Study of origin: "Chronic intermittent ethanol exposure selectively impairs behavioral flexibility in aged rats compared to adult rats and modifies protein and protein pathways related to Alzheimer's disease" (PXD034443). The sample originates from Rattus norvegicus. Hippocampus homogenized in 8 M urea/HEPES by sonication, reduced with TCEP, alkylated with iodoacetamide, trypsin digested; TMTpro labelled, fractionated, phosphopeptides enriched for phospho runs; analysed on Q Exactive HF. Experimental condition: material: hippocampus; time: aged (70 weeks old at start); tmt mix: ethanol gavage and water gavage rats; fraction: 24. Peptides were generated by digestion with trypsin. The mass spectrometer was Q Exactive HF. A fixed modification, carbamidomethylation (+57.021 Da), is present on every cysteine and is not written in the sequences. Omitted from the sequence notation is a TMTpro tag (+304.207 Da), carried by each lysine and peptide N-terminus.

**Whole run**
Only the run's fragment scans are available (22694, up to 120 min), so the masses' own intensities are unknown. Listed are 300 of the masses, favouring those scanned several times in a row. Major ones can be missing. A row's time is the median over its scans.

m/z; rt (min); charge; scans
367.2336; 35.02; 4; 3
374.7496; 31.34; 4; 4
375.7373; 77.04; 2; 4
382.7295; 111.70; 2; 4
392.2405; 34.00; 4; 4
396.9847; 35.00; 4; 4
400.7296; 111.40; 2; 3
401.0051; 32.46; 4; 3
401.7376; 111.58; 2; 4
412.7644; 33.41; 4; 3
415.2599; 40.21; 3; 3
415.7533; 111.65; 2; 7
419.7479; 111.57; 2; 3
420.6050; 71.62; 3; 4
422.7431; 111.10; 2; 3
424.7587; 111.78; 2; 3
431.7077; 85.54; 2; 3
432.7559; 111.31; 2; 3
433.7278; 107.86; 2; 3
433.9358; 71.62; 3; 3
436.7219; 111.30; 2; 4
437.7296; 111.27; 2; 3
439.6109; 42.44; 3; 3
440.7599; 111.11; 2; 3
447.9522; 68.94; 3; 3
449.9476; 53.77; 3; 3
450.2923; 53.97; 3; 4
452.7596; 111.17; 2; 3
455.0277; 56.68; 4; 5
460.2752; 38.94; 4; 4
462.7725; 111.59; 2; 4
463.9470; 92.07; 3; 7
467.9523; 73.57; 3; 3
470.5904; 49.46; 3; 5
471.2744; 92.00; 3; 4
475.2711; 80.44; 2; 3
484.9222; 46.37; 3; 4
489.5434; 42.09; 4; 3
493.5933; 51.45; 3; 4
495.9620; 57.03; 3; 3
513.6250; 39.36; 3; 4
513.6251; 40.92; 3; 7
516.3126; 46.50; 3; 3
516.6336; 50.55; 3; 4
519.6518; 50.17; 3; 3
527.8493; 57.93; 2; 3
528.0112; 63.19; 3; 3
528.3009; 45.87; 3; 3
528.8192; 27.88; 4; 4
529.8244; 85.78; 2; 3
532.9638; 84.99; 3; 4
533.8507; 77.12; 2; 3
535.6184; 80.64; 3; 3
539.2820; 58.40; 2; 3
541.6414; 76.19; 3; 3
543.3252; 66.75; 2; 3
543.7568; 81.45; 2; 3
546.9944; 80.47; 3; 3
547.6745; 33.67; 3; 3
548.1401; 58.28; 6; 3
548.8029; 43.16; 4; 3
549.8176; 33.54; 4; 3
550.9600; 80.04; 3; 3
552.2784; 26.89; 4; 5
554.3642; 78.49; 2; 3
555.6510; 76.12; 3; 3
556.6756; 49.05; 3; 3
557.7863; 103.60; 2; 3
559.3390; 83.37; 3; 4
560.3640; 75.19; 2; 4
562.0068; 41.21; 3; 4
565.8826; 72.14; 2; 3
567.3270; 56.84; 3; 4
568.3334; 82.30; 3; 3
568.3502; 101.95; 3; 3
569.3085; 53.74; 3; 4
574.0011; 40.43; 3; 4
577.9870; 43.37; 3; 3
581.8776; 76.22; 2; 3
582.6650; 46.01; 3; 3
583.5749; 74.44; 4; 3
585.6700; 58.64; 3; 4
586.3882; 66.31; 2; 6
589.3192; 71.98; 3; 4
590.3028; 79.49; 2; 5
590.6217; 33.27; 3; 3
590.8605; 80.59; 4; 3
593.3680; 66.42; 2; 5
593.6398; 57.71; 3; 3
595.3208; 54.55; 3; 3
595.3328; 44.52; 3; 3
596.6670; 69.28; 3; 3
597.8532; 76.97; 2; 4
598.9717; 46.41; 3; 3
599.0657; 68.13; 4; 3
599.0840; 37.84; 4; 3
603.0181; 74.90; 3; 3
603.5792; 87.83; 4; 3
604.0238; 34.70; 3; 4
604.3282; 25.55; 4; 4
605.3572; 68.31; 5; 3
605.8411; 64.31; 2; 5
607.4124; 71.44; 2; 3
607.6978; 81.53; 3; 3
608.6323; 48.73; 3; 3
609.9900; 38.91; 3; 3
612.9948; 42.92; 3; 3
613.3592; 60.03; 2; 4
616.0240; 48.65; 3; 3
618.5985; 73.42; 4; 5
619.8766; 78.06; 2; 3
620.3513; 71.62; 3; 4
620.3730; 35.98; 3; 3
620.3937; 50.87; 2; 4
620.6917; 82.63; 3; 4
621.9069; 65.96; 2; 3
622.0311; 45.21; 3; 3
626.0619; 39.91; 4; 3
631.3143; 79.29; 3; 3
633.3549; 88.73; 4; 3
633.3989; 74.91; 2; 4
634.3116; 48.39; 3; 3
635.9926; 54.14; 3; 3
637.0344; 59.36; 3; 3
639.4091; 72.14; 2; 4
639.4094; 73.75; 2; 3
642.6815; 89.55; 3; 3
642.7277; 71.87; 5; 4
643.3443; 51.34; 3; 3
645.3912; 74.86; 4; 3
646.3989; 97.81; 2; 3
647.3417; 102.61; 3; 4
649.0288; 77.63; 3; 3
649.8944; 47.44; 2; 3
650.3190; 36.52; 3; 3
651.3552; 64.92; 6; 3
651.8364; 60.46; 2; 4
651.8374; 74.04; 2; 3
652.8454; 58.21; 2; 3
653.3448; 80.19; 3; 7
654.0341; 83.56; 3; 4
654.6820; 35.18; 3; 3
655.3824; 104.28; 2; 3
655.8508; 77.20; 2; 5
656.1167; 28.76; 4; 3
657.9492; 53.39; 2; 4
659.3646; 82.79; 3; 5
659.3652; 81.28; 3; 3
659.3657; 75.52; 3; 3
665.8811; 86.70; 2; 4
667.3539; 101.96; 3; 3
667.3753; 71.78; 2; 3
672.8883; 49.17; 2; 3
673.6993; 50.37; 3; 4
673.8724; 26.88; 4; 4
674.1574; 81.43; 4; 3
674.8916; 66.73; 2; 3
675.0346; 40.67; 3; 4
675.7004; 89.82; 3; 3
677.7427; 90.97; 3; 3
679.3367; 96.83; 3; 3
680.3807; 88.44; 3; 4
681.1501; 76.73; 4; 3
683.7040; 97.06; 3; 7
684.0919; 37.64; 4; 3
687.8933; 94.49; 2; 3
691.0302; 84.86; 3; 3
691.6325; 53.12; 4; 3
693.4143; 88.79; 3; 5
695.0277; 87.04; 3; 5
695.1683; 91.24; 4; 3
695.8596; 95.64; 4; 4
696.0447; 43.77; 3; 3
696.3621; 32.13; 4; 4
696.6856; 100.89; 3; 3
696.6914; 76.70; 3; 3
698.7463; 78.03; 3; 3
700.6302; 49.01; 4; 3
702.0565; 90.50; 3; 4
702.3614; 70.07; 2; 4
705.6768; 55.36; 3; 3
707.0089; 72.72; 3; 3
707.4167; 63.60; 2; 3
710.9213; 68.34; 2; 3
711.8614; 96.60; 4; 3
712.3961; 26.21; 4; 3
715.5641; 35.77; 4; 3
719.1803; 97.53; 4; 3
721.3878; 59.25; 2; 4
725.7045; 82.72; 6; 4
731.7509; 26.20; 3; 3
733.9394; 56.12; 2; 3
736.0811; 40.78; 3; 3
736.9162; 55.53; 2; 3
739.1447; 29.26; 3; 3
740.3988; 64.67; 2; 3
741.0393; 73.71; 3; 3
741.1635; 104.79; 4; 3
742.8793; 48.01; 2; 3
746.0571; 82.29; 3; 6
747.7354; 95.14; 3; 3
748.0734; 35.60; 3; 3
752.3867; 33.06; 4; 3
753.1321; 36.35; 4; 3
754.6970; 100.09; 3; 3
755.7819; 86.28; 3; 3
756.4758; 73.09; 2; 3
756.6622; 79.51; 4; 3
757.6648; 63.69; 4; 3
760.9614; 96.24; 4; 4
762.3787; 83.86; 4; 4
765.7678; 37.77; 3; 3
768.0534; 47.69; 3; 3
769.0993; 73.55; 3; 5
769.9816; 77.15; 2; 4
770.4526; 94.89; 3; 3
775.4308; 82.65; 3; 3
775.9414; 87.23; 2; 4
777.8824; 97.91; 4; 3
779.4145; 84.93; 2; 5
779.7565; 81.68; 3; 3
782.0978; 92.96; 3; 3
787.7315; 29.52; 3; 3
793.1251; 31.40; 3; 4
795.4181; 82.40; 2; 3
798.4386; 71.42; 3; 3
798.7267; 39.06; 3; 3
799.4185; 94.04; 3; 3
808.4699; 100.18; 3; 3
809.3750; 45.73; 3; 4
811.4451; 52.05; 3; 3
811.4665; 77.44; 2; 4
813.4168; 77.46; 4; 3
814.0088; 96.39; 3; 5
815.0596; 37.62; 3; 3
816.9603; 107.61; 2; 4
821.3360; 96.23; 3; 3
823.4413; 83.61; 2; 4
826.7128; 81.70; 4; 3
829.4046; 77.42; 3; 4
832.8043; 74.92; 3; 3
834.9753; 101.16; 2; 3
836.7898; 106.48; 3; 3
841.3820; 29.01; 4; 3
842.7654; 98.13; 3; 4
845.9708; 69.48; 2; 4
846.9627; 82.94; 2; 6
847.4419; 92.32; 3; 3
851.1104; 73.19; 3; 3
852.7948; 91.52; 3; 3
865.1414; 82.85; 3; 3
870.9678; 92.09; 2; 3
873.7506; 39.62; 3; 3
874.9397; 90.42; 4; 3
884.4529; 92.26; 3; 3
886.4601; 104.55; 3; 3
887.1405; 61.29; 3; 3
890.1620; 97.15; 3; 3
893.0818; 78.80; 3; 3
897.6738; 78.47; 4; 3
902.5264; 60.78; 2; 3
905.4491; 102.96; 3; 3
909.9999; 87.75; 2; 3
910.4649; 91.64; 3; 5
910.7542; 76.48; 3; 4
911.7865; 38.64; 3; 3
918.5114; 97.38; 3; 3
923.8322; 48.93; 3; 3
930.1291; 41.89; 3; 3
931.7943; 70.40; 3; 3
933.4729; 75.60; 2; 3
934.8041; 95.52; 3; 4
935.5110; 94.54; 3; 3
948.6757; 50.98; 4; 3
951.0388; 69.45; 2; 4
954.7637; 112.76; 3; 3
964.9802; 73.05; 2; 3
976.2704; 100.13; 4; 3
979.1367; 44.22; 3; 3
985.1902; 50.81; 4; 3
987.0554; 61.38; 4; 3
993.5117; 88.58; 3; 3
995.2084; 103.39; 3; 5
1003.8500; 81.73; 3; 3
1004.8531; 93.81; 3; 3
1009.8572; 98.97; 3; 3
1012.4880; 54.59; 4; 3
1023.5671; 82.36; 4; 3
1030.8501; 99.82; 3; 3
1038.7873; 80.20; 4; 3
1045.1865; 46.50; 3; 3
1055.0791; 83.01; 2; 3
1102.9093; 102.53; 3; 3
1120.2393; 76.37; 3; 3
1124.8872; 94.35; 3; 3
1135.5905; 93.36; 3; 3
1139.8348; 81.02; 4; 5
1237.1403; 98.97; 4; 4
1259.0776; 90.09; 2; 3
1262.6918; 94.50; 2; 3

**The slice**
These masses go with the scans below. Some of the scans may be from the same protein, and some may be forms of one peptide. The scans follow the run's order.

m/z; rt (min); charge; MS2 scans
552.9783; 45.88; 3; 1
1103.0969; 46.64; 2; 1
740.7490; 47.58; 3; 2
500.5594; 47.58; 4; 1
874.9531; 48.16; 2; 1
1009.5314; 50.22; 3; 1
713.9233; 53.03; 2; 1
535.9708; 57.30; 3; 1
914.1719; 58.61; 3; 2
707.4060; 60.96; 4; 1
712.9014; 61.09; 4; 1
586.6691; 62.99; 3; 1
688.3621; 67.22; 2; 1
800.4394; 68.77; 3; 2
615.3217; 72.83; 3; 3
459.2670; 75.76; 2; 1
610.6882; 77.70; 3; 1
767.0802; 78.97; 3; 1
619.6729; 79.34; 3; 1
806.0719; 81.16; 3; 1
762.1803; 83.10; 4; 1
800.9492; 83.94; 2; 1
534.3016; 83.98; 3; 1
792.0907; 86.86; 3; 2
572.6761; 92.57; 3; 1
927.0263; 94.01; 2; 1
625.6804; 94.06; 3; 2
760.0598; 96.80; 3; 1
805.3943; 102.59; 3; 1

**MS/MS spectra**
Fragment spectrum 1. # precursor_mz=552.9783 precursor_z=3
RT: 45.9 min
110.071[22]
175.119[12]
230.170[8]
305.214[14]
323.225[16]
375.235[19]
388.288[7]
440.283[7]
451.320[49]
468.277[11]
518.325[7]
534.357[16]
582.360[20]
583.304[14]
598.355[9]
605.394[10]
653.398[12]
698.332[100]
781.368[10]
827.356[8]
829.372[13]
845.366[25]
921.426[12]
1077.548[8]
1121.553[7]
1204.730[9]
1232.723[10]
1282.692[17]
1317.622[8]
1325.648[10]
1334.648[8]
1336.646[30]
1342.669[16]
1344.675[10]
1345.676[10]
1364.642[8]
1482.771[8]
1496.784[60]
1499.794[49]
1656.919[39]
Peak identities: 175.12 y1+ | 375.24 y3+ | 1282.69 b5+ | 1656.92 parent+ | 305.21 cleaved tag
Candidate peptides:
  DKWEDLSR | 0.90

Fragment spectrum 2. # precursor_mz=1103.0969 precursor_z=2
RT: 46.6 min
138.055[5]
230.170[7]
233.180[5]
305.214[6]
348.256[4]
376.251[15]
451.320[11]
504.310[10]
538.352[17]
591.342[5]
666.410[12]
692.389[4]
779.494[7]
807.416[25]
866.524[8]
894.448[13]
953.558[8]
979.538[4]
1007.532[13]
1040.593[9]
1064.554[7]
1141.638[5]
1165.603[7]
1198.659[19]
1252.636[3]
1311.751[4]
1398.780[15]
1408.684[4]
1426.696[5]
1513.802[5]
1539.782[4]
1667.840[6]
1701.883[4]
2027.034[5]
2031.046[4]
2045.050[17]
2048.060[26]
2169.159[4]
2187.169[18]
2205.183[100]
Peak identities: 451.32 y1+ | 538.35 y2+ | 666.41 y3+ | 779.49 y4+ | 866.52 y5+ | 953.56 y6+ | 1040.59 y7+ | 1141.64 y8+ | 1198.66 y9+ | 1311.75 y10+ | 1398.78 y11+ | 1513.80 y12+ | 1701.88 y14+ | 376.25 b1+ | 504.31 b2+ | 591.34 b3+ | 692.39 b4+ | 807.42 b5+ | 894.45 b6+ | 1007.53 b7+ | 1064.55 b8+ | 1165.60 b9+ | 1252.64 b10+ | 1426.70 b12+ | 1539.78 b13+ | 1667.84 b14+ | 1408.68 b12-H2O+ | 348.26 a1+ | 979.54 a7+ | 2205.18 parent+ | 305.21 cleaved tag
Candidate peptides:
  AQSTDSLGTSSSLQSK | 0.99

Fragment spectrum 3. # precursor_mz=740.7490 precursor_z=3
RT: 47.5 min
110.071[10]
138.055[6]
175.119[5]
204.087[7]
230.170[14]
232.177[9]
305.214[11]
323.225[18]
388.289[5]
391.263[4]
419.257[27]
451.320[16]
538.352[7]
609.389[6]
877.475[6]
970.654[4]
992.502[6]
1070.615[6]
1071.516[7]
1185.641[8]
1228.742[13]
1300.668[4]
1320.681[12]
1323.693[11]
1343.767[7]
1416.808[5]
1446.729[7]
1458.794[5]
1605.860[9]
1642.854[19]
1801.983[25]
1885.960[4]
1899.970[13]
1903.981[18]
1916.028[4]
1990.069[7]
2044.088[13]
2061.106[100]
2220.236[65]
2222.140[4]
Peak identities: 451.32 y1+ | 538.35 y2+ | 970.65 y3+ | 1228.74 y5+ | 1343.77 y6+ | 1458.79 y7+ | 1605.86 y8+ | 1801.98 y10+ | 419.26 b1+ | 877.48 b5+ | 992.50 b6+ | 391.26 a1+ | 2220.24 parent+ | 305.21 cleaved tag
Candidate peptides:
  NPVFDDEEKSK | 0.99

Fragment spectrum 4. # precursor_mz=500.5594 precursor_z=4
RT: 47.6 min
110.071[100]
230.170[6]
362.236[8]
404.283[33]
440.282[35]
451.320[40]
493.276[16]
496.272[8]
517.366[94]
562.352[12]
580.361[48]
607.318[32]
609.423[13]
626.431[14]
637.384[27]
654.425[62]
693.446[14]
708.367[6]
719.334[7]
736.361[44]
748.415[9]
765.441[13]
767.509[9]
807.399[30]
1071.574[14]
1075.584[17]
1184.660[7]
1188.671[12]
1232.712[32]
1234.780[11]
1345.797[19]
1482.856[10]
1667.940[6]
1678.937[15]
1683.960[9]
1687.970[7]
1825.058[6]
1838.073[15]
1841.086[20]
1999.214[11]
Peak identities: 451.32 y1+ | 637.38 y3+ | 1482.86 y7+ | 404.28 b1+ | 517.37 b2+ | 1999.21 parent+ | 110.07 H immonium
Candidate peptides:
  VLEHKFEGK | 0.40
  VLEHKFGEK | 0.05

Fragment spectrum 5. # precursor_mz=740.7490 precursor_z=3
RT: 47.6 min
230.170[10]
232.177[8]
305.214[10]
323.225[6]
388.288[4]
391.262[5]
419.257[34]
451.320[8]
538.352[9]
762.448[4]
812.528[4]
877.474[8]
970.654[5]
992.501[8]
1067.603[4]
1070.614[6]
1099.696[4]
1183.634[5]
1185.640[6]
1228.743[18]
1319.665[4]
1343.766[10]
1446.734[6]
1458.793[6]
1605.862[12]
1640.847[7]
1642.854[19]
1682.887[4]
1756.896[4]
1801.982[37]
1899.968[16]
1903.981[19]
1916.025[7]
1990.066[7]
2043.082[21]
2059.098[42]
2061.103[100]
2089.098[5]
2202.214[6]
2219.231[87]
Same precursor as scan 3 and at about the same time. Shared peaks include scan 3's y1+, y2+, y3+, y5+, y6+, y7+, y8+ and y10+.
Peak identities: 451.32 y1+ | 538.35 y2+ | 970.65 y3+ | 1099.70 y4+ | 1228.74 y5+ | 1343.77 y6+ | 1458.79 y7+ | 1605.86 y8+ | 1801.98 y10+ | 419.26 b1+ | 762.45 b4+ | 877.47 b5+ | 992.50 b6+ | 1682.89 b9+ | 391.26 a1+ | 305.21 cleaved tag
Candidate peptides:
  NPVFDDEEKSK | 0.99

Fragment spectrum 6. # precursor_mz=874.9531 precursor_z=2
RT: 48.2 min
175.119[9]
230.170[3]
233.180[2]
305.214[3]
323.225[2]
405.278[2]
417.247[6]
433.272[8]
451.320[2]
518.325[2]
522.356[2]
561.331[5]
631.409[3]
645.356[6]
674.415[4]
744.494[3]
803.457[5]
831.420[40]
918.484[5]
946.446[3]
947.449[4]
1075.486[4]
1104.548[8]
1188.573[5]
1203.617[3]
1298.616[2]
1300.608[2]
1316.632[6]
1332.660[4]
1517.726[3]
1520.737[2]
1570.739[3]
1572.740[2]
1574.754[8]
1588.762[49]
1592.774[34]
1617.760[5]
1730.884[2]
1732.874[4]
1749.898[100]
Peak identities: 175.12 y1+ | 417.25 y3+ | 645.36 y5+ | 831.42 y7+ | 946.45 y8+ | 1075.49 y9+ | 1188.57 y10+ | 1316.63 y11+ | 433.27 b1+ | 561.33 b2+ | 674.42 b3+ | 803.46 b4+ | 918.48 b5+ | 1104.55 b7+ | 1203.62 b8+ | 1332.66 b9+ | 1298.62 y11-H2O+ | 405.28 a1+ | 305.21 cleaved tag
Candidate peptides:
  QQLEDGEVEIER | 0.99

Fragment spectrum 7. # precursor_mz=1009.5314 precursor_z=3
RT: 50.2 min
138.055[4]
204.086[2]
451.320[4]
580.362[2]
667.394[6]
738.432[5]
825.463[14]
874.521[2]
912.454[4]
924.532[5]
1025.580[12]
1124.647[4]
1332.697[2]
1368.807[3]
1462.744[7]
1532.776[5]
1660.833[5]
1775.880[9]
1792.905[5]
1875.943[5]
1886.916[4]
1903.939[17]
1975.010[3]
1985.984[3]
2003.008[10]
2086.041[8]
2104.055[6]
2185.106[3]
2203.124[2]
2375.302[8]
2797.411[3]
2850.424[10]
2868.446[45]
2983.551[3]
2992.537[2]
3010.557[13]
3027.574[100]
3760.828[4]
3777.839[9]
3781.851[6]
Peak identities: 451.32 y1+ | 580.36 y2+ | 667.39 y3+ | 738.43 y4+ | 825.46 y5+ | 924.53 y6+ | 1025.58 y7+ | 1124.65 y8+ | 874.52 b4+ | 1332.70 b8+ | 1532.78 b10+ | 1660.83 b11+ | 2086.04 b15-NH3+ | 2185.11 b16-NH3+
Candidate peptides:
  RNWISENQEAQNQVTVSASEK | 0.99

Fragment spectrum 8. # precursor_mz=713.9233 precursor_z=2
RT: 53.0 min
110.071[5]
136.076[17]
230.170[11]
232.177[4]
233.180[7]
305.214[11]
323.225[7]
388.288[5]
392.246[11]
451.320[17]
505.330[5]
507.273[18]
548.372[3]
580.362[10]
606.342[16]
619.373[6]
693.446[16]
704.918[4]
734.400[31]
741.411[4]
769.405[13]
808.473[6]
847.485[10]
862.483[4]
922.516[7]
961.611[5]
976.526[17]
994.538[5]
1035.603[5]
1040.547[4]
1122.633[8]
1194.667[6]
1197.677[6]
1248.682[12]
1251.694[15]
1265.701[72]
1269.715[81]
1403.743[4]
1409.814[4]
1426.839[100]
Peak identities: 451.32 y1+ | 580.36 y2+ | 693.45 y3+ | 808.47 y4+ | 922.52 y5+ | 1035.60 y6+ | 392.25 b1+ | 505.33 b2+ | 619.37 b3+ | 734.40 b4+ | 847.49 b5+ | 976.53 b6+ | 704.92 parent-H2O++ | 1426.84 parent+ | 305.21 cleaved tag
Candidate peptides:
  SLNDLEK | 0.65
  SLNDIEK | 0.30

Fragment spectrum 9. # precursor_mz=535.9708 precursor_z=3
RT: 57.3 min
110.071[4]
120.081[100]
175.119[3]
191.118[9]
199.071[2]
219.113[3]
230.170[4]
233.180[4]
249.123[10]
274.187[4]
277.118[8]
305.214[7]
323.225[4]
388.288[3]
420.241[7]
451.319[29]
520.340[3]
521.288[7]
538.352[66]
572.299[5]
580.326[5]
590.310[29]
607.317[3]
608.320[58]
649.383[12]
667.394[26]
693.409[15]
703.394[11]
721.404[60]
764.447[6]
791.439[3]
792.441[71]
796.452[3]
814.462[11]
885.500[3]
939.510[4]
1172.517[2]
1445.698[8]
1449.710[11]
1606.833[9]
Peak identities: 451.32 y1+ | 538.35 y2+ | 667.39 y3+ | 814.46 y4+ | 885.50 y5+ | 420.24 b1+ | 521.29 b2+ | 608.32 b3+ | 721.40 b4+ | 792.44 b5+ | 939.51 b6+ | 520.34 y2-H2O+ | 649.38 y3-H2O+ | 796.45 y4-H2O+ | 590.31 b3-H2O+ | 703.39 b4-H2O+ | 580.33 a3+ | 693.41 a4+ | 764.45 a5+ | 191.12 int AF-CO | 219.11 int AF | 249.12 int FE-CO | 277.12 int FE | 120.08 F immonium | 305.21 cleaved tag
Candidate peptides:
  DTSLAFESK | 0.99

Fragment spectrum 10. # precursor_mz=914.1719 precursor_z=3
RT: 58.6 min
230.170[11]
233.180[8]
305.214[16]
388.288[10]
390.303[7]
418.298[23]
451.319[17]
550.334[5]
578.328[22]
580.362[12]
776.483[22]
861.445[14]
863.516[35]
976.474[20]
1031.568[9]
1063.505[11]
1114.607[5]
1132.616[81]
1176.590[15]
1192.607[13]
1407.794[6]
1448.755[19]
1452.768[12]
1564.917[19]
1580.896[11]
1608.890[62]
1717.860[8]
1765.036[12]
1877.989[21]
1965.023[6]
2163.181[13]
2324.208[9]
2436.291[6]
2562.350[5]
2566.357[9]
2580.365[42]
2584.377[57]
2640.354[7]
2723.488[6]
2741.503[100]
Peak identities: 451.32 y1+ | 580.36 y2+ | 776.48 y4+ | 863.52 y5+ | 1132.62 y8+ | 1564.92 y9+ | 1765.04 y11+ | 2163.18 y15+ | 418.30 b1+ | 578.33 b2+ | 861.45 b5+ | 976.47 b6+ | 1063.51 b7+ | 1176.59 b8+ | 1608.89 b9+ | 1877.99 b12+ | 1965.02 b13+ | 1114.61 y8-H2O+ | 390.30 a1+ | 550.33 a2+ | 1580.90 a9+ | 305.21 cleaved tag
Candidate peptides:
  LCPADDSIKPGDSPVEK | 0.99

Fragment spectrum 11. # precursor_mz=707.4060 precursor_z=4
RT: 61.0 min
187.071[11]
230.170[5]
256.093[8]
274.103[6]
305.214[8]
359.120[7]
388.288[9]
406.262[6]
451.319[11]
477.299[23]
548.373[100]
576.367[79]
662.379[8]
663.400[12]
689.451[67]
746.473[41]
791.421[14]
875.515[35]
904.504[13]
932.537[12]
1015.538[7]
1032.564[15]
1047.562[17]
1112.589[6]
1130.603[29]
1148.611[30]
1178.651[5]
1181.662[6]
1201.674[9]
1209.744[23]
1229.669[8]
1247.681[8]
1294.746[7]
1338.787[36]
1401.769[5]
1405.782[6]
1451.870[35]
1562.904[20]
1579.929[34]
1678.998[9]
Peak identities: 451.32 y1+ | 548.37 y2+ | 663.40 y3+ | 1209.74 y5+ | 1338.79 y6+ | 1451.87 y7+ | 1579.93 y8+ | 1679.00 y9+ | 406.26 b1+ | 477.30 b2+ | 576.37 b3+ | 689.45 b4+ | 746.47 b5+ | 875.52 b6+ | 932.54 b7+ | 1047.56 b8+ | 1148.61 b9+ | 1247.68 b10+ | 1562.90 y8-NH3+ | 1032.56 y13-NH3++ | 1130.60 b9-H2O+ | 1229.67 b10-H2O+ | 187.07 int GE | 256.09 int GDT-H2O | 274.10 int GDT | 359.12 int GEGD | 662.38 int NKD | 791.42 int ENKD | 305.21 cleaved tag
Candidate peptides:
  TAVLGEGDTVQLENKDPK | 0.99

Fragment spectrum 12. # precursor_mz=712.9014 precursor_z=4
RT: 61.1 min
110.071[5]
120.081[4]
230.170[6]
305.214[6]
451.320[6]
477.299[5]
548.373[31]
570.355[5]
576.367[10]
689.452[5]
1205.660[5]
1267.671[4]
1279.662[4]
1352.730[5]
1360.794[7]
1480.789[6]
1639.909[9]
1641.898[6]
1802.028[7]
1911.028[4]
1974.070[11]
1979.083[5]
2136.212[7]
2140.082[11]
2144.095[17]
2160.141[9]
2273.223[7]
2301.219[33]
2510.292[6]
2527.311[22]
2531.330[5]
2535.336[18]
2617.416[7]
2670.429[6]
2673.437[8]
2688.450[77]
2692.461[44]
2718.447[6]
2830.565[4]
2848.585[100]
Peak identities: 451.32 y1+ | 548.37 y2+ | 1802.03 y10+ | 1974.07 y12+ | 2160.14 y14+ | 2273.22 y15+ | 477.30 b2+ | 576.37 b3+ | 689.45 b4+ | 2301.22 b16+ | 2848.59 parent+ | 305.21 cleaved tag
Candidate peptides:
  TAVLGEGDTVQLENKDPK + a sodium ion in place of a proton (+21.982 Da) (site open) | 0.40

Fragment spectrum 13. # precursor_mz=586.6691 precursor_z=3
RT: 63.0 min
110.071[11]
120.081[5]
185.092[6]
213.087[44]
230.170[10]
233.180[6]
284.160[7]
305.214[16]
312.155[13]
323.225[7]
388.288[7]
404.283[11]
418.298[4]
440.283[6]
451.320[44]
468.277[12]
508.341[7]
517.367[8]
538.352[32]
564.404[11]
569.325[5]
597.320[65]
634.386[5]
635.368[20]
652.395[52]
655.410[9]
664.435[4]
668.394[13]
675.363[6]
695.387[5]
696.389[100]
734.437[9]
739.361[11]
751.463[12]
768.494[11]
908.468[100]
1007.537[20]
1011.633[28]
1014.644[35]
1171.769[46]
Peak identities: 451.32 y1+ | 538.35 y2+ | 652.40 y3+ | 751.46 y4+ | 468.28 b1+ | 597.32 b2+ | 696.39 b3+ | 908.47 b5+ | 1007.54 b6+ | 634.39 y3-H2O+ | 635.37 y3-NH3+ | 734.44 y4-NH3+ | 440.28 a1+ | 569.33 a2+ | 668.39 a3+ | 185.09 int PD-CO | 213.09 int PD | 312.16 int VPD | 305.21 cleaved tag
Candidate peptides:
  YEVPDVVNSK | 0.99

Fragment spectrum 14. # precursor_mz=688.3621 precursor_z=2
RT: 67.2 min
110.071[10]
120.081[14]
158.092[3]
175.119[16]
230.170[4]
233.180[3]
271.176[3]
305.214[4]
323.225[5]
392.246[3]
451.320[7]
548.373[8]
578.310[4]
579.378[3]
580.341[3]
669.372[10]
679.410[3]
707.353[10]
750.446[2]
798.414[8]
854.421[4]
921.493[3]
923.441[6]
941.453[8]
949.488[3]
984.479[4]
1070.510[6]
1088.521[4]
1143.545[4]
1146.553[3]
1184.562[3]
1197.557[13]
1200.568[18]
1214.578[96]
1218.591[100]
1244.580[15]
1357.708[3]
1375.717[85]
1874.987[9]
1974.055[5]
Peak identities: 175.12 y1+ | 669.37 y5+ | 798.41 y6+ | 984.48 y8+ | 392.25 b1+ | 578.31 b3+ | 707.35 b4+ | 854.42 b5+ | 941.45 b6+ | 1088.52 b7+ | 158.09 y1-NH3+ | 271.18 y2-NH3+ | 923.44 b6-H2O+ | 1070.51 b7-H2O+ | 1375.72 parent+ | 120.08 F immonium | 305.21 cleaved tag
Candidate peptides:
  SGEEFSFLR | 0.99

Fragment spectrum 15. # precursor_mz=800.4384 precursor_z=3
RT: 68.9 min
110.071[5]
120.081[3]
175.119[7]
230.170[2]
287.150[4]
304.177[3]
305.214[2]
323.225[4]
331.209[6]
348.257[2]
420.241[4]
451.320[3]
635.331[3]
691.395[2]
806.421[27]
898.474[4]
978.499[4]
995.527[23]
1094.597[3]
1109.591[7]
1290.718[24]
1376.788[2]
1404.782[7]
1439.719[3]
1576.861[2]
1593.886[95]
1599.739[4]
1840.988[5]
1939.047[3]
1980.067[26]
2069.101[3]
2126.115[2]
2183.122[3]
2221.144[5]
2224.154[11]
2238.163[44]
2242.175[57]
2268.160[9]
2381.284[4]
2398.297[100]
Peak identities: 175.12 y1+ | 331.21 y3+ | 898.47 y9+ | 995.53 y10+ | 1094.60 y11+ | 1290.72 y13+ | 1593.89 y15+ | 1980.07 y19+ | 420.24 b1+ | 691.40 b4+ | 806.42 b5+ | 1109.59 b7+ | 1404.78 b10+ | 1840.99 b15+ | 2069.10 b17+ | 2126.12 b18+ | 978.50 y10-NH3+ | 1576.86 y15-NH3+ | 1376.79 a10+ | 304.18 int FR | 120.08 F immonium | 305.21 cleaved tag
Candidate peptides:
  DTGLDFRPVVPPANGVEGVR | 0.99

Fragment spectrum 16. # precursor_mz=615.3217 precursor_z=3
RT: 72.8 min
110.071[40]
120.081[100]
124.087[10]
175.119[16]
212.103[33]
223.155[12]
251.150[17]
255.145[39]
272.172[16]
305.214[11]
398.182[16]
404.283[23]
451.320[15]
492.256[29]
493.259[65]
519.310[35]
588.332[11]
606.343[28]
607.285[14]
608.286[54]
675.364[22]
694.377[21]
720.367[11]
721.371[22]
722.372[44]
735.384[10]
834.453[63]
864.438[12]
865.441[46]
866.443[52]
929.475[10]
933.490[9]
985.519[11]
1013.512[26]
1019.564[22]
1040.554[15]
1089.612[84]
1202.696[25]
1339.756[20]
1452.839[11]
Peak identities: 175.12 y1+ | 272.17 y2+ | 492.26 y4+ | 607.29 y5+ | 720.37 y6+ | 404.28 b1+ | 519.31 b2+ | 606.34 b3+ | 864.44 b6+ | 255.15 y2-NH3+ | 588.33 b3-H2O+ | 675.36 b4-H2O+ | 120.08 F immonium | 305.21 cleaved tag
Candidate peptides:
  VDSSNGFLIDGYPR | 0.99

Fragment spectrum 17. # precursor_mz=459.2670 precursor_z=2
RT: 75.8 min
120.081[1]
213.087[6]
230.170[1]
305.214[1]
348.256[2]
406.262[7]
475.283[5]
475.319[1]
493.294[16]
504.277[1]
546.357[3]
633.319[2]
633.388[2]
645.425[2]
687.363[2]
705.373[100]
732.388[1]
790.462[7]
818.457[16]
Peak identities: none
Candidate peptides: none found

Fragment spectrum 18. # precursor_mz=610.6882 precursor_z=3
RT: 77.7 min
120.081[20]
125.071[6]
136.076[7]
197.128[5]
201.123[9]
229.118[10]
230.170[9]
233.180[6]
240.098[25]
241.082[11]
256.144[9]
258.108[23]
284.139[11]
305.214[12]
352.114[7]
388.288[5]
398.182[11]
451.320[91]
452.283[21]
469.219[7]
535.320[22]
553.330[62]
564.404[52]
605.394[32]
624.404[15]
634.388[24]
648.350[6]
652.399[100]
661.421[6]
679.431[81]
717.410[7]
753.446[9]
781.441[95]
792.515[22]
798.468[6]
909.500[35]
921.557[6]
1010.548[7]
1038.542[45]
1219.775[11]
Peak identities: 451.32 y1+ | 564.40 y2+ | 679.43 y3+ | 792.52 y4+ | 921.56 y5+ | 452.28 b1+ | 553.33 b2+ | 652.40 b3+ | 781.44 b4+ | 909.50 b5+ | 1038.54 b6+ | 661.42 y3-H2O+ | 535.32 b2-H2O+ | 634.39 b3-H2O+ | 624.40 a3+ | 753.45 a4+ | 1010.55 a6+ | 201.12 int TV | 229.12 int VE | 240.10 int EQ-H2O | 258.11 int EQ | 120.08 F immonium | 305.21 cleaved tag
Candidate peptides:
  FTVEQEIDLK | 0.99

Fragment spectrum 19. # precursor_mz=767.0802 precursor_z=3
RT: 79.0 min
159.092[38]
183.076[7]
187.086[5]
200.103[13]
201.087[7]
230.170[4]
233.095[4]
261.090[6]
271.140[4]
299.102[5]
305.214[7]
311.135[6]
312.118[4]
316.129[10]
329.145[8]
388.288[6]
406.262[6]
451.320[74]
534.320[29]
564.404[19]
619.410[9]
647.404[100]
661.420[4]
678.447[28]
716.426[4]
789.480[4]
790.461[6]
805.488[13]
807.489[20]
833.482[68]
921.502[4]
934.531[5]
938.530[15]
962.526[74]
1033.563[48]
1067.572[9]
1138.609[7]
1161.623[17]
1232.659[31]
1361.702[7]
Peak identities: 451.32 y1+ | 564.40 y2+ | 678.45 y3+ | 807.49 y4+ | 938.53 y5+ | 1067.57 y6+ | 1138.61 y7+ | 406.26 b1+ | 534.32 b2+ | 647.40 b3+ | 833.48 b4+ | 962.53 b5+ | 1033.56 b6+ | 1161.62 b7+ | 1232.66 b8+ | 1361.70 b9+ | 661.42 y3-NH3+ | 789.48 y4-H2O+ | 790.46 y4-NH3+ | 921.50 y5-NH3+ | 619.41 a3+ | 805.49 a4+ | 934.53 a5+ | 183.08 int EA-H2O | 200.10 int AQ | 201.09 int EA | 233.10 int EM-CO | 261.09 int EM | 271.14 int AQA | 311.14 int EAQ-H2O | 316.13 int WE | 329.15 int EAQ | 159.09 W immonium | 305.21 cleaved tag
Candidate peptides:
  TQLWEAQAEMENIK | 0.99

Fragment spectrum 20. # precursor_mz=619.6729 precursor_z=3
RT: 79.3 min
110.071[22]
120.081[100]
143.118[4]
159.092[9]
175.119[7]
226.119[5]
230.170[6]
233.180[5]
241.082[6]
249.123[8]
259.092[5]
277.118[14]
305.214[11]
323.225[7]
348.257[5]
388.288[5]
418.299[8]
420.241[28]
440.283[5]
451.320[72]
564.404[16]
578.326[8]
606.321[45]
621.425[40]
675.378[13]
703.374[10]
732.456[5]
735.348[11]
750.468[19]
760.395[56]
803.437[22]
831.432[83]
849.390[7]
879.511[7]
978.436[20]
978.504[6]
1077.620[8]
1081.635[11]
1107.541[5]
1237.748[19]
Peak identities: 451.32 y1+ | 564.40 y2+ | 621.43 y3+ | 750.47 y4+ | 879.51 y5+ | 420.24 b1+ | 606.32 b2+ | 703.37 b3+ | 760.40 b4+ | 831.43 b5+ | 978.50 b6+ | 1107.54 b7+ | 732.46 y4-H2O+ | 578.33 a2+ | 675.38 a3+ | 803.44 a5+ | 226.12 int PGA | 241.08 int EE-H2O | 249.12 int FE-CO | 259.09 int EE | 277.12 int FE | 120.08 F immonium | 159.09 W immonium | 305.21 cleaved tag
Candidate peptides:
  DWPGAFEEGLK | 0.99

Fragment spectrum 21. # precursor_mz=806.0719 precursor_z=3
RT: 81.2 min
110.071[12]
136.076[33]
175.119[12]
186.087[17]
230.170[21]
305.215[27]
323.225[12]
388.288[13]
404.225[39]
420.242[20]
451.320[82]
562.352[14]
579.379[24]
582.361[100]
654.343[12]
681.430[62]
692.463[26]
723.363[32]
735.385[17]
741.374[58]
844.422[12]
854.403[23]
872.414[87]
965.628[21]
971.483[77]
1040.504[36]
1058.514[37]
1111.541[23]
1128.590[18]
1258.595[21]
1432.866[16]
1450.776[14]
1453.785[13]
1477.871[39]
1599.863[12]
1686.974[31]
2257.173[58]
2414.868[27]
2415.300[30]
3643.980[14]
Peak identities: 451.32 y1+ | 582.36 y2+ | 681.43 y3+ | 723.36 y10++ | 420.24 b1+ | 654.34 b3+ | 741.37 b4+ | 872.41 b5+ | 971.48 b6+ | 1058.51 b7+ | 1258.60 b9+ | 854.40 b5-H2O+ | 1040.50 b7-H2O+ | 1111.54 b8-H2O+ | 844.42 a5+ | 186.09 int GQ | 136.08 Y immonium | 305.22 cleaved tag
Candidate peptides:
  DFSSMVSAEEGQYVMK | 0.99

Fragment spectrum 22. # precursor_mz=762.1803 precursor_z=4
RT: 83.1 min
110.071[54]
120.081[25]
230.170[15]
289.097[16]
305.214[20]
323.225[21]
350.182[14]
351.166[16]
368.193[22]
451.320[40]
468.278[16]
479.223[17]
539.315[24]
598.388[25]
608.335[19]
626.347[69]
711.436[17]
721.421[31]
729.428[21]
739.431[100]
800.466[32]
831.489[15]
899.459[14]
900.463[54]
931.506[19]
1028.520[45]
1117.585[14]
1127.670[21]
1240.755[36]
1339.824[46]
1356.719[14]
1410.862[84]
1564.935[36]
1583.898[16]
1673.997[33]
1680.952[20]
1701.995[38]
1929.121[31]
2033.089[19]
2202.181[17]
Peak identities: 451.32 y1+ | 598.39 y2+ | 729.43 y3+ | 800.47 y4+ | 931.51 y5+ | 1117.59 y6+ | 1127.67 b4+ | 1240.76 b5+ | 1339.82 b6+ | 1410.86 b7+ | 1564.94 b9+ | 1702.00 b10+ | 1929.12 b12+ | 1674.00 a10+ | 110.07 H immonium | 120.08 F immonium | 305.21 cleaved tag
Candidate peptides:
  KFNEIVAPGHVQWMAMFK | 0.99

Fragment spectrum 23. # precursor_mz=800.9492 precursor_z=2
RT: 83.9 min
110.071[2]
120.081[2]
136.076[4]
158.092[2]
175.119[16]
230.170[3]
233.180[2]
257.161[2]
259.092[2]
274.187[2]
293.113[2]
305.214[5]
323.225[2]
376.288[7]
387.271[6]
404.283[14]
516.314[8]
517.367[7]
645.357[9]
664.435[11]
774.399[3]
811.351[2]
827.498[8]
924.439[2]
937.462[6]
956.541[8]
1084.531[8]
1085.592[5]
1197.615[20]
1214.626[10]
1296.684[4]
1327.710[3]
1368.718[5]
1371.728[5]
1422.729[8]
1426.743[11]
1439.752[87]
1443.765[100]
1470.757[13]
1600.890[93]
Peak identities: 175.12 y1+ | 274.19 y2+ | 387.27 y3+ | 516.31 y4+ | 645.36 y5+ | 774.40 y6+ | 937.46 y7+ | 1084.53 y8+ | 1197.62 y9+ | 404.28 b1+ | 517.37 b2+ | 664.44 b3+ | 827.50 b4+ | 956.54 b5+ | 1085.59 b6+ | 1214.63 b7+ | 1327.71 b8+ | 158.09 y1-NH3+ | 257.16 y2-NH3+ | 376.29 a1+ | 1600.89 parent+ | 120.08 F immonium | 136.08 Y immonium | 305.21 cleaved tag
Candidate peptides:
  VLFYEEELVR | 0.99

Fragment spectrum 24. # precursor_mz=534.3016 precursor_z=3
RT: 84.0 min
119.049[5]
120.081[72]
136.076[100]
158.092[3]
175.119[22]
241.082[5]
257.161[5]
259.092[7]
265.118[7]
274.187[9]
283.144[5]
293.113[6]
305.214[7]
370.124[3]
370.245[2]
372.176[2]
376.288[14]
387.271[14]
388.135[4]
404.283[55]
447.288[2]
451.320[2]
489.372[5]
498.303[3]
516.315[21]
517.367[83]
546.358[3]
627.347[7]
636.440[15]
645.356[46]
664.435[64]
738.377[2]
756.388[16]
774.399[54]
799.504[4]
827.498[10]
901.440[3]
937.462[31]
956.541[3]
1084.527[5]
Same neutral mass as scan 23, at another charge and at about the same time. Recurring here: scan 23's y1+, y2+, y3+, y4+, y5+, y6+, y7+ and y8+.
Peak identities: 175.12 y1+ | 274.19 y2+ | 387.27 y3+ | 516.32 y4+ | 645.36 y5+ | 774.40 y6+ | 937.46 y7+ | 1084.53 y8+ | 404.28 b1+ | 517.37 b2+ | 664.44 b3+ | 827.50 b4+ | 956.54 b5+ | 158.09 y1-NH3+ | 257.16 y2-NH3+ | 370.25 y3-NH3+ | 498.30 y4-H2O+ | 627.35 y5-H2O+ | 756.39 y6-H2O+ | 376.29 a1+ | 489.37 a2+ | 636.44 a3+ | 799.50 a4+ | 241.08 int EE-H2O | 259.09 int EE | 265.12 int YE-CO | 293.11 int YE | 370.12 int EEE-H2O | 372.18 int EEL | 388.14 int EEE | 120.08 F immonium | 136.08 Y immonium | 305.21 cleaved tag
Candidate peptides:
  VLFYEEELVR | 0.99

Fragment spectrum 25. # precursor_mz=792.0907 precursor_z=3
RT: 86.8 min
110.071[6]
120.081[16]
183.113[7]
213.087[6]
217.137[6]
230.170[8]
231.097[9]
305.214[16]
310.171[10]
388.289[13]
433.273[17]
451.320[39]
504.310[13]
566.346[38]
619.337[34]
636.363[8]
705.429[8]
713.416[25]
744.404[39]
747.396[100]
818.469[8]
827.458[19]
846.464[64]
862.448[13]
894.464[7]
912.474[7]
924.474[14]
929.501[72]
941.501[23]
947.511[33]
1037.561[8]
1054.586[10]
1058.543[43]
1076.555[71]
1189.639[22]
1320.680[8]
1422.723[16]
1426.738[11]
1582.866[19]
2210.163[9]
Peak identities: 451.32 y1+ | 566.35 y2+ | 713.42 y3+ | 827.46 y4+ | 941.50 y5+ | 1054.59 y6+ | 433.27 b1+ | 504.31 b2+ | 619.34 b3+ | 747.40 b4+ | 846.46 b5+ | 947.51 b6+ | 1076.56 b7+ | 1189.64 b8+ | 1320.68 b9+ | 924.47 y5-NH3+ | 1037.56 y6-NH3+ | 929.50 b6-H2O+ | 1058.54 b7-H2O+ | 818.47 a5+ | 213.09 int TE-H2O | 231.10 int TE | 120.08 F immonium | 305.21 cleaved tag
Candidate peptides:
  QADQVTEIMLNNFDK | 0.99

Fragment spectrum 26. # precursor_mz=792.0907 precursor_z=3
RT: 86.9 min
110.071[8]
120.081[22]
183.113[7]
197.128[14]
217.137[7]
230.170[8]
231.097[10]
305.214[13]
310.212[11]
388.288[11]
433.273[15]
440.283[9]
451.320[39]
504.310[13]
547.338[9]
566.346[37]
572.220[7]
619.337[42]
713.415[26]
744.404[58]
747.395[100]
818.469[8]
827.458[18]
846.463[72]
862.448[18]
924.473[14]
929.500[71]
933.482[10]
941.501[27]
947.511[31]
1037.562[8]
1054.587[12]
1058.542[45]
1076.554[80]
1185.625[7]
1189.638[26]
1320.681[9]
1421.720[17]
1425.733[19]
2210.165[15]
The same precursor as scan 25 and at about the same time. The peaks in common include scan 25's b8+, b9+, y1+, y2+, y3+, y4+, y5+ and y6+.
Peak identities: 451.32 y1+ | 566.35 y2+ | 713.42 y3+ | 827.46 y4+ | 941.50 y5+ | 1054.59 y6+ | 1185.63 y7+ | 433.27 b1+ | 504.31 b2+ | 619.34 b3+ | 747.40 b4+ | 846.46 b5+ | 947.51 b6+ | 1076.55 b7+ | 1189.64 b8+ | 1320.68 b9+ | 924.47 y5-NH3+ | 1037.56 y6-NH3+ | 929.50 b6-H2O+ | 1058.54 b7-H2O+ | 818.47 a5+ | 231.10 int TE | 120.08 F immonium | 305.21 cleaved tag
Candidate peptides:
  QADQVTEIMLNNFDK | 0.99

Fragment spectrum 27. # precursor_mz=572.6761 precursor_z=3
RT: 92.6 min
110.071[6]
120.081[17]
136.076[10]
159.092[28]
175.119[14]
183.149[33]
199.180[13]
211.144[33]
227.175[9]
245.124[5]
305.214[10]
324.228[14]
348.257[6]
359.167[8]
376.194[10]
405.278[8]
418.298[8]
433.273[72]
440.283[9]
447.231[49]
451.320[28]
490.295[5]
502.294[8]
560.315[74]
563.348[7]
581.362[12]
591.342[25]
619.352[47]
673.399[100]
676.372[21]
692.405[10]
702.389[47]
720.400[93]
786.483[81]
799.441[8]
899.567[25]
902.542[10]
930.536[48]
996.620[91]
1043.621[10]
Peak identities: 175.12 y1+ | 376.19 y3+ | 447.23 y4+ | 560.32 y5+ | 673.40 y6+ | 786.48 y7+ | 899.57 y8+ | 996.62 y9+ | 433.27 b1+ | 619.35 b2+ | 720.40 b3+ | 930.54 b5+ | 1043.62 b6+ | 245.12 y2-NH3+ | 359.17 y3-NH3+ | 702.39 b3-H2O+ | 799.44 b4-H2O+ | 405.28 a1+ | 692.41 a3+ | 902.54 a5+ | 183.15 int PL-CO | 199.18 int LI-CO | 211.14 int PL | 227.18 int LI | 324.23 int PLI | 159.09 W immonium | 305.21 cleaved tag
Candidate peptides:
  QWTPLIILANSR | 0.99

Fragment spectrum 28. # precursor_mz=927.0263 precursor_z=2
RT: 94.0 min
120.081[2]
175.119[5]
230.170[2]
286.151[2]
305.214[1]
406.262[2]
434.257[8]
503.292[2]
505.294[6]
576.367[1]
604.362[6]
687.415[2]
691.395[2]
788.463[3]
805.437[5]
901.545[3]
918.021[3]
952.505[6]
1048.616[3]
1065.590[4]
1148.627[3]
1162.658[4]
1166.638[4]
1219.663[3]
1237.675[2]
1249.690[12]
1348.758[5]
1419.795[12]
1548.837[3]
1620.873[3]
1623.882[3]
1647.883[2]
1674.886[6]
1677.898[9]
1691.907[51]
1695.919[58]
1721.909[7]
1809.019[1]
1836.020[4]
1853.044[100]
Peak identities: 175.12 y1+ | 503.29 y4+ | 687.42 y6+ | 788.46 y7+ | 901.55 y8+ | 1048.62 y9+ | 1162.66 y10+ | 1249.69 y11+ | 1348.76 y12+ | 1419.80 y13+ | 434.26 b1+ | 505.29 b2+ | 604.36 b3+ | 691.40 b4+ | 805.44 b5+ | 952.51 b6+ | 1065.59 b7+ | 1166.64 b8+ | 1237.68 b9+ | 286.15 y2-NH3+ | 1148.63 b8-H2O+ | 1219.66 b9-H2O+ | 406.26 a1+ | 576.37 a3+ | 918.02 parent-H2O++ | 1853.04 parent+ | 120.08 F immonium | 305.21 cleaved tag
Candidate peptides:
  EAVSNFLTALSLQR | 0.99

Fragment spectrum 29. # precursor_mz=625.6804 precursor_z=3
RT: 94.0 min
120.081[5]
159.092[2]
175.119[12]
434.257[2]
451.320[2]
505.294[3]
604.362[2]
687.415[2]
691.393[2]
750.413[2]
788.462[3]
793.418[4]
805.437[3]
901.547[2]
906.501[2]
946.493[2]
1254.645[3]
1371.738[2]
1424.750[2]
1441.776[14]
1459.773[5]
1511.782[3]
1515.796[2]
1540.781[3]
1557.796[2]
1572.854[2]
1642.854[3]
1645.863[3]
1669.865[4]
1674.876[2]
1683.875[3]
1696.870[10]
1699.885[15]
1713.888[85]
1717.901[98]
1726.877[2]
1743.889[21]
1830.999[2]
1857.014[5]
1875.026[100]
Peak identities: none
Candidate peptides: none found

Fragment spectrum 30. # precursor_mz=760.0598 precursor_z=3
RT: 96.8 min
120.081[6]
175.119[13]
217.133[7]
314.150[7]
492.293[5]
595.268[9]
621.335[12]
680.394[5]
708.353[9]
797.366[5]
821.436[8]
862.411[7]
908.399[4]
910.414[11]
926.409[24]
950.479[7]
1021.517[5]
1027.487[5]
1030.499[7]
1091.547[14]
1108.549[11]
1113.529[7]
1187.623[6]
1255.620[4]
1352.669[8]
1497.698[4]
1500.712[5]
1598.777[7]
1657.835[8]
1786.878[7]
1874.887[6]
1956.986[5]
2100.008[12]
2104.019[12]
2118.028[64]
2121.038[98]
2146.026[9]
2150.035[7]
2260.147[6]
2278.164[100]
Peak identities: 175.12 y1+ | 492.29 y4+ | 621.34 y5+ | 1091.55 y9+ | 1598.78 y14+ | 1874.89 y16+ | 680.39 b3+ | 1187.62 b8+ | 1657.84 b12+ | 1786.88 b13+ | 1956.99 b15+ | 2278.16 parent+ | 120.08 F immonium
Candidate peptides:
  VFEVSLADLQNDEVAFR and a sodium ion in place of a proton (+21.982 Da), position not fixed by the fragments | 0.40

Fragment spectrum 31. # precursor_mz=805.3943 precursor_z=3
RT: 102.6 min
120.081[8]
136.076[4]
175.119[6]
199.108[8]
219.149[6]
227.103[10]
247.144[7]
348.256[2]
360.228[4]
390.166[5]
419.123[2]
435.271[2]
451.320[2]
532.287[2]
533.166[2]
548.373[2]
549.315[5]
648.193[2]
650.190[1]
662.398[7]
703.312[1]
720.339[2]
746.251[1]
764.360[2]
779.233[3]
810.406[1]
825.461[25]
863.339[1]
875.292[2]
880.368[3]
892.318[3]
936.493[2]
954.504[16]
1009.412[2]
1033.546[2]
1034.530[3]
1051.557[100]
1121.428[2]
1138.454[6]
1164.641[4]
Peak identities: none
Candidate peptides: unknown

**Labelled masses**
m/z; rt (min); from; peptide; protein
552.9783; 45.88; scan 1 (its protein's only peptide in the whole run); DKWEDLSR; Eif2b3 (rests on one peptide)
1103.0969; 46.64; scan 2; AQSTDSLGTSSSLQSK; Rabep1
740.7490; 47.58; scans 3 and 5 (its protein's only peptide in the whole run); NPVFDDEEKSK; Gga3 (rests on one peptide)
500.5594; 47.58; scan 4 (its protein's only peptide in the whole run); VLEHKFEGK (only a guess); Y-linked testis-specific protein 1-like (A0ABK0LWN0), if the peptide is right (rests on one peptide)
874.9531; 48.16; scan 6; QQLEDGEVEIER; Rasgrf1
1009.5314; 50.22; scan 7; RNWISENQEAQNQVTVSASEK; Pex5l
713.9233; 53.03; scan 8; SLNDLEK (I or L uncertain); Smarca4
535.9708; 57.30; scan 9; DTSLAFESK; Cdc42bpb
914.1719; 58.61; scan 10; LCPADDSIKPGDSPVEK; Upf3b
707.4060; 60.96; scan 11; TAVLGEGDTVQLENKDPK; Pir
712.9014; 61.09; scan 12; TAVLGEGDTVQLENKDPK with a sodium ion in place of a proton (+21.982 Da); the site is not settled (only a guess); Pir, if the peptide is right
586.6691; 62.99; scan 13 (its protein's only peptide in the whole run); YEVPDVVNSK; Ganc (rests on one peptide)
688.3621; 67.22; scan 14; SGEEFSFLR; Serpini1
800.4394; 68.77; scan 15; DTGLDFRPVVPPANGVEGVR; Rnf214
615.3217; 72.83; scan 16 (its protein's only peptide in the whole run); VDSSNGFLIDGYPR; Ak1 (rests on one peptide)
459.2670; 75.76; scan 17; unknown; -
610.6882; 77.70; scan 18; FTVEQEIDLK; Serpini1
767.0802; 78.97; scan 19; TQLWEAQAEMENIK; Rabep1
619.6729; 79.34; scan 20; DWPGAFEEGLK; Pex5l
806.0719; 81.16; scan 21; DFSSMVSAEEGQYVMK; Serpini1
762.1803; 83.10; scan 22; KFNEIVAPGHVQWMAMFK; Cdc42bpb
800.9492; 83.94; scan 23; VLFYEEELVR; Cdc42bpb
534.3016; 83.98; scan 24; VLFYEEELVR; Cdc42bpb
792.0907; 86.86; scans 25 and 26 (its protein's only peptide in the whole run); QADQVTEIMLNNFDK; Vamp5 (rests on one peptide)
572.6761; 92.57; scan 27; QWTPLIILANSR; Dgke
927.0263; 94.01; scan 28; EAVSNFLTALSLQR; Pex5l
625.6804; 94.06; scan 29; unknown; -
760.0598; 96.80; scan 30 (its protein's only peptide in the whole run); VFEVSLADLQNDEVAFR with a sodium ion in place of a proton (+21.982 Da); the site is not settled (only a guess); Rps3a, if the peptide is right (rests on one peptide)
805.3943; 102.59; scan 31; unknown; -

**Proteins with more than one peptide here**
- Scans 2 and 19: 2 peptides of Rab GTPase-binding effector protein 1 (Rabep1, O35550). These scans cover residues 76-89 and 405-420 of its 862 residues.
- Scans 7, 20 and 28: 3 peptides of PEX5-related protein (Pex5l, Q925N3). These scans cover residues 269-289, 301-311 and 536-549 of its 602 residues.
- Scans 9, 22, 23 and 24: 3 peptides of Serine/threonine-protein kinase MRCK beta (Cdc42bpb, Q7TT49). These scans cover residues 694-703, 902-910 and 1368-1385 of its 1713 residues.
- Scans 14, 18 and 21: 3 peptides of Neuroserpin (Serpini1, Q9JLD2). These scans cover residues 83-107 and 295-304 of its 410 residues.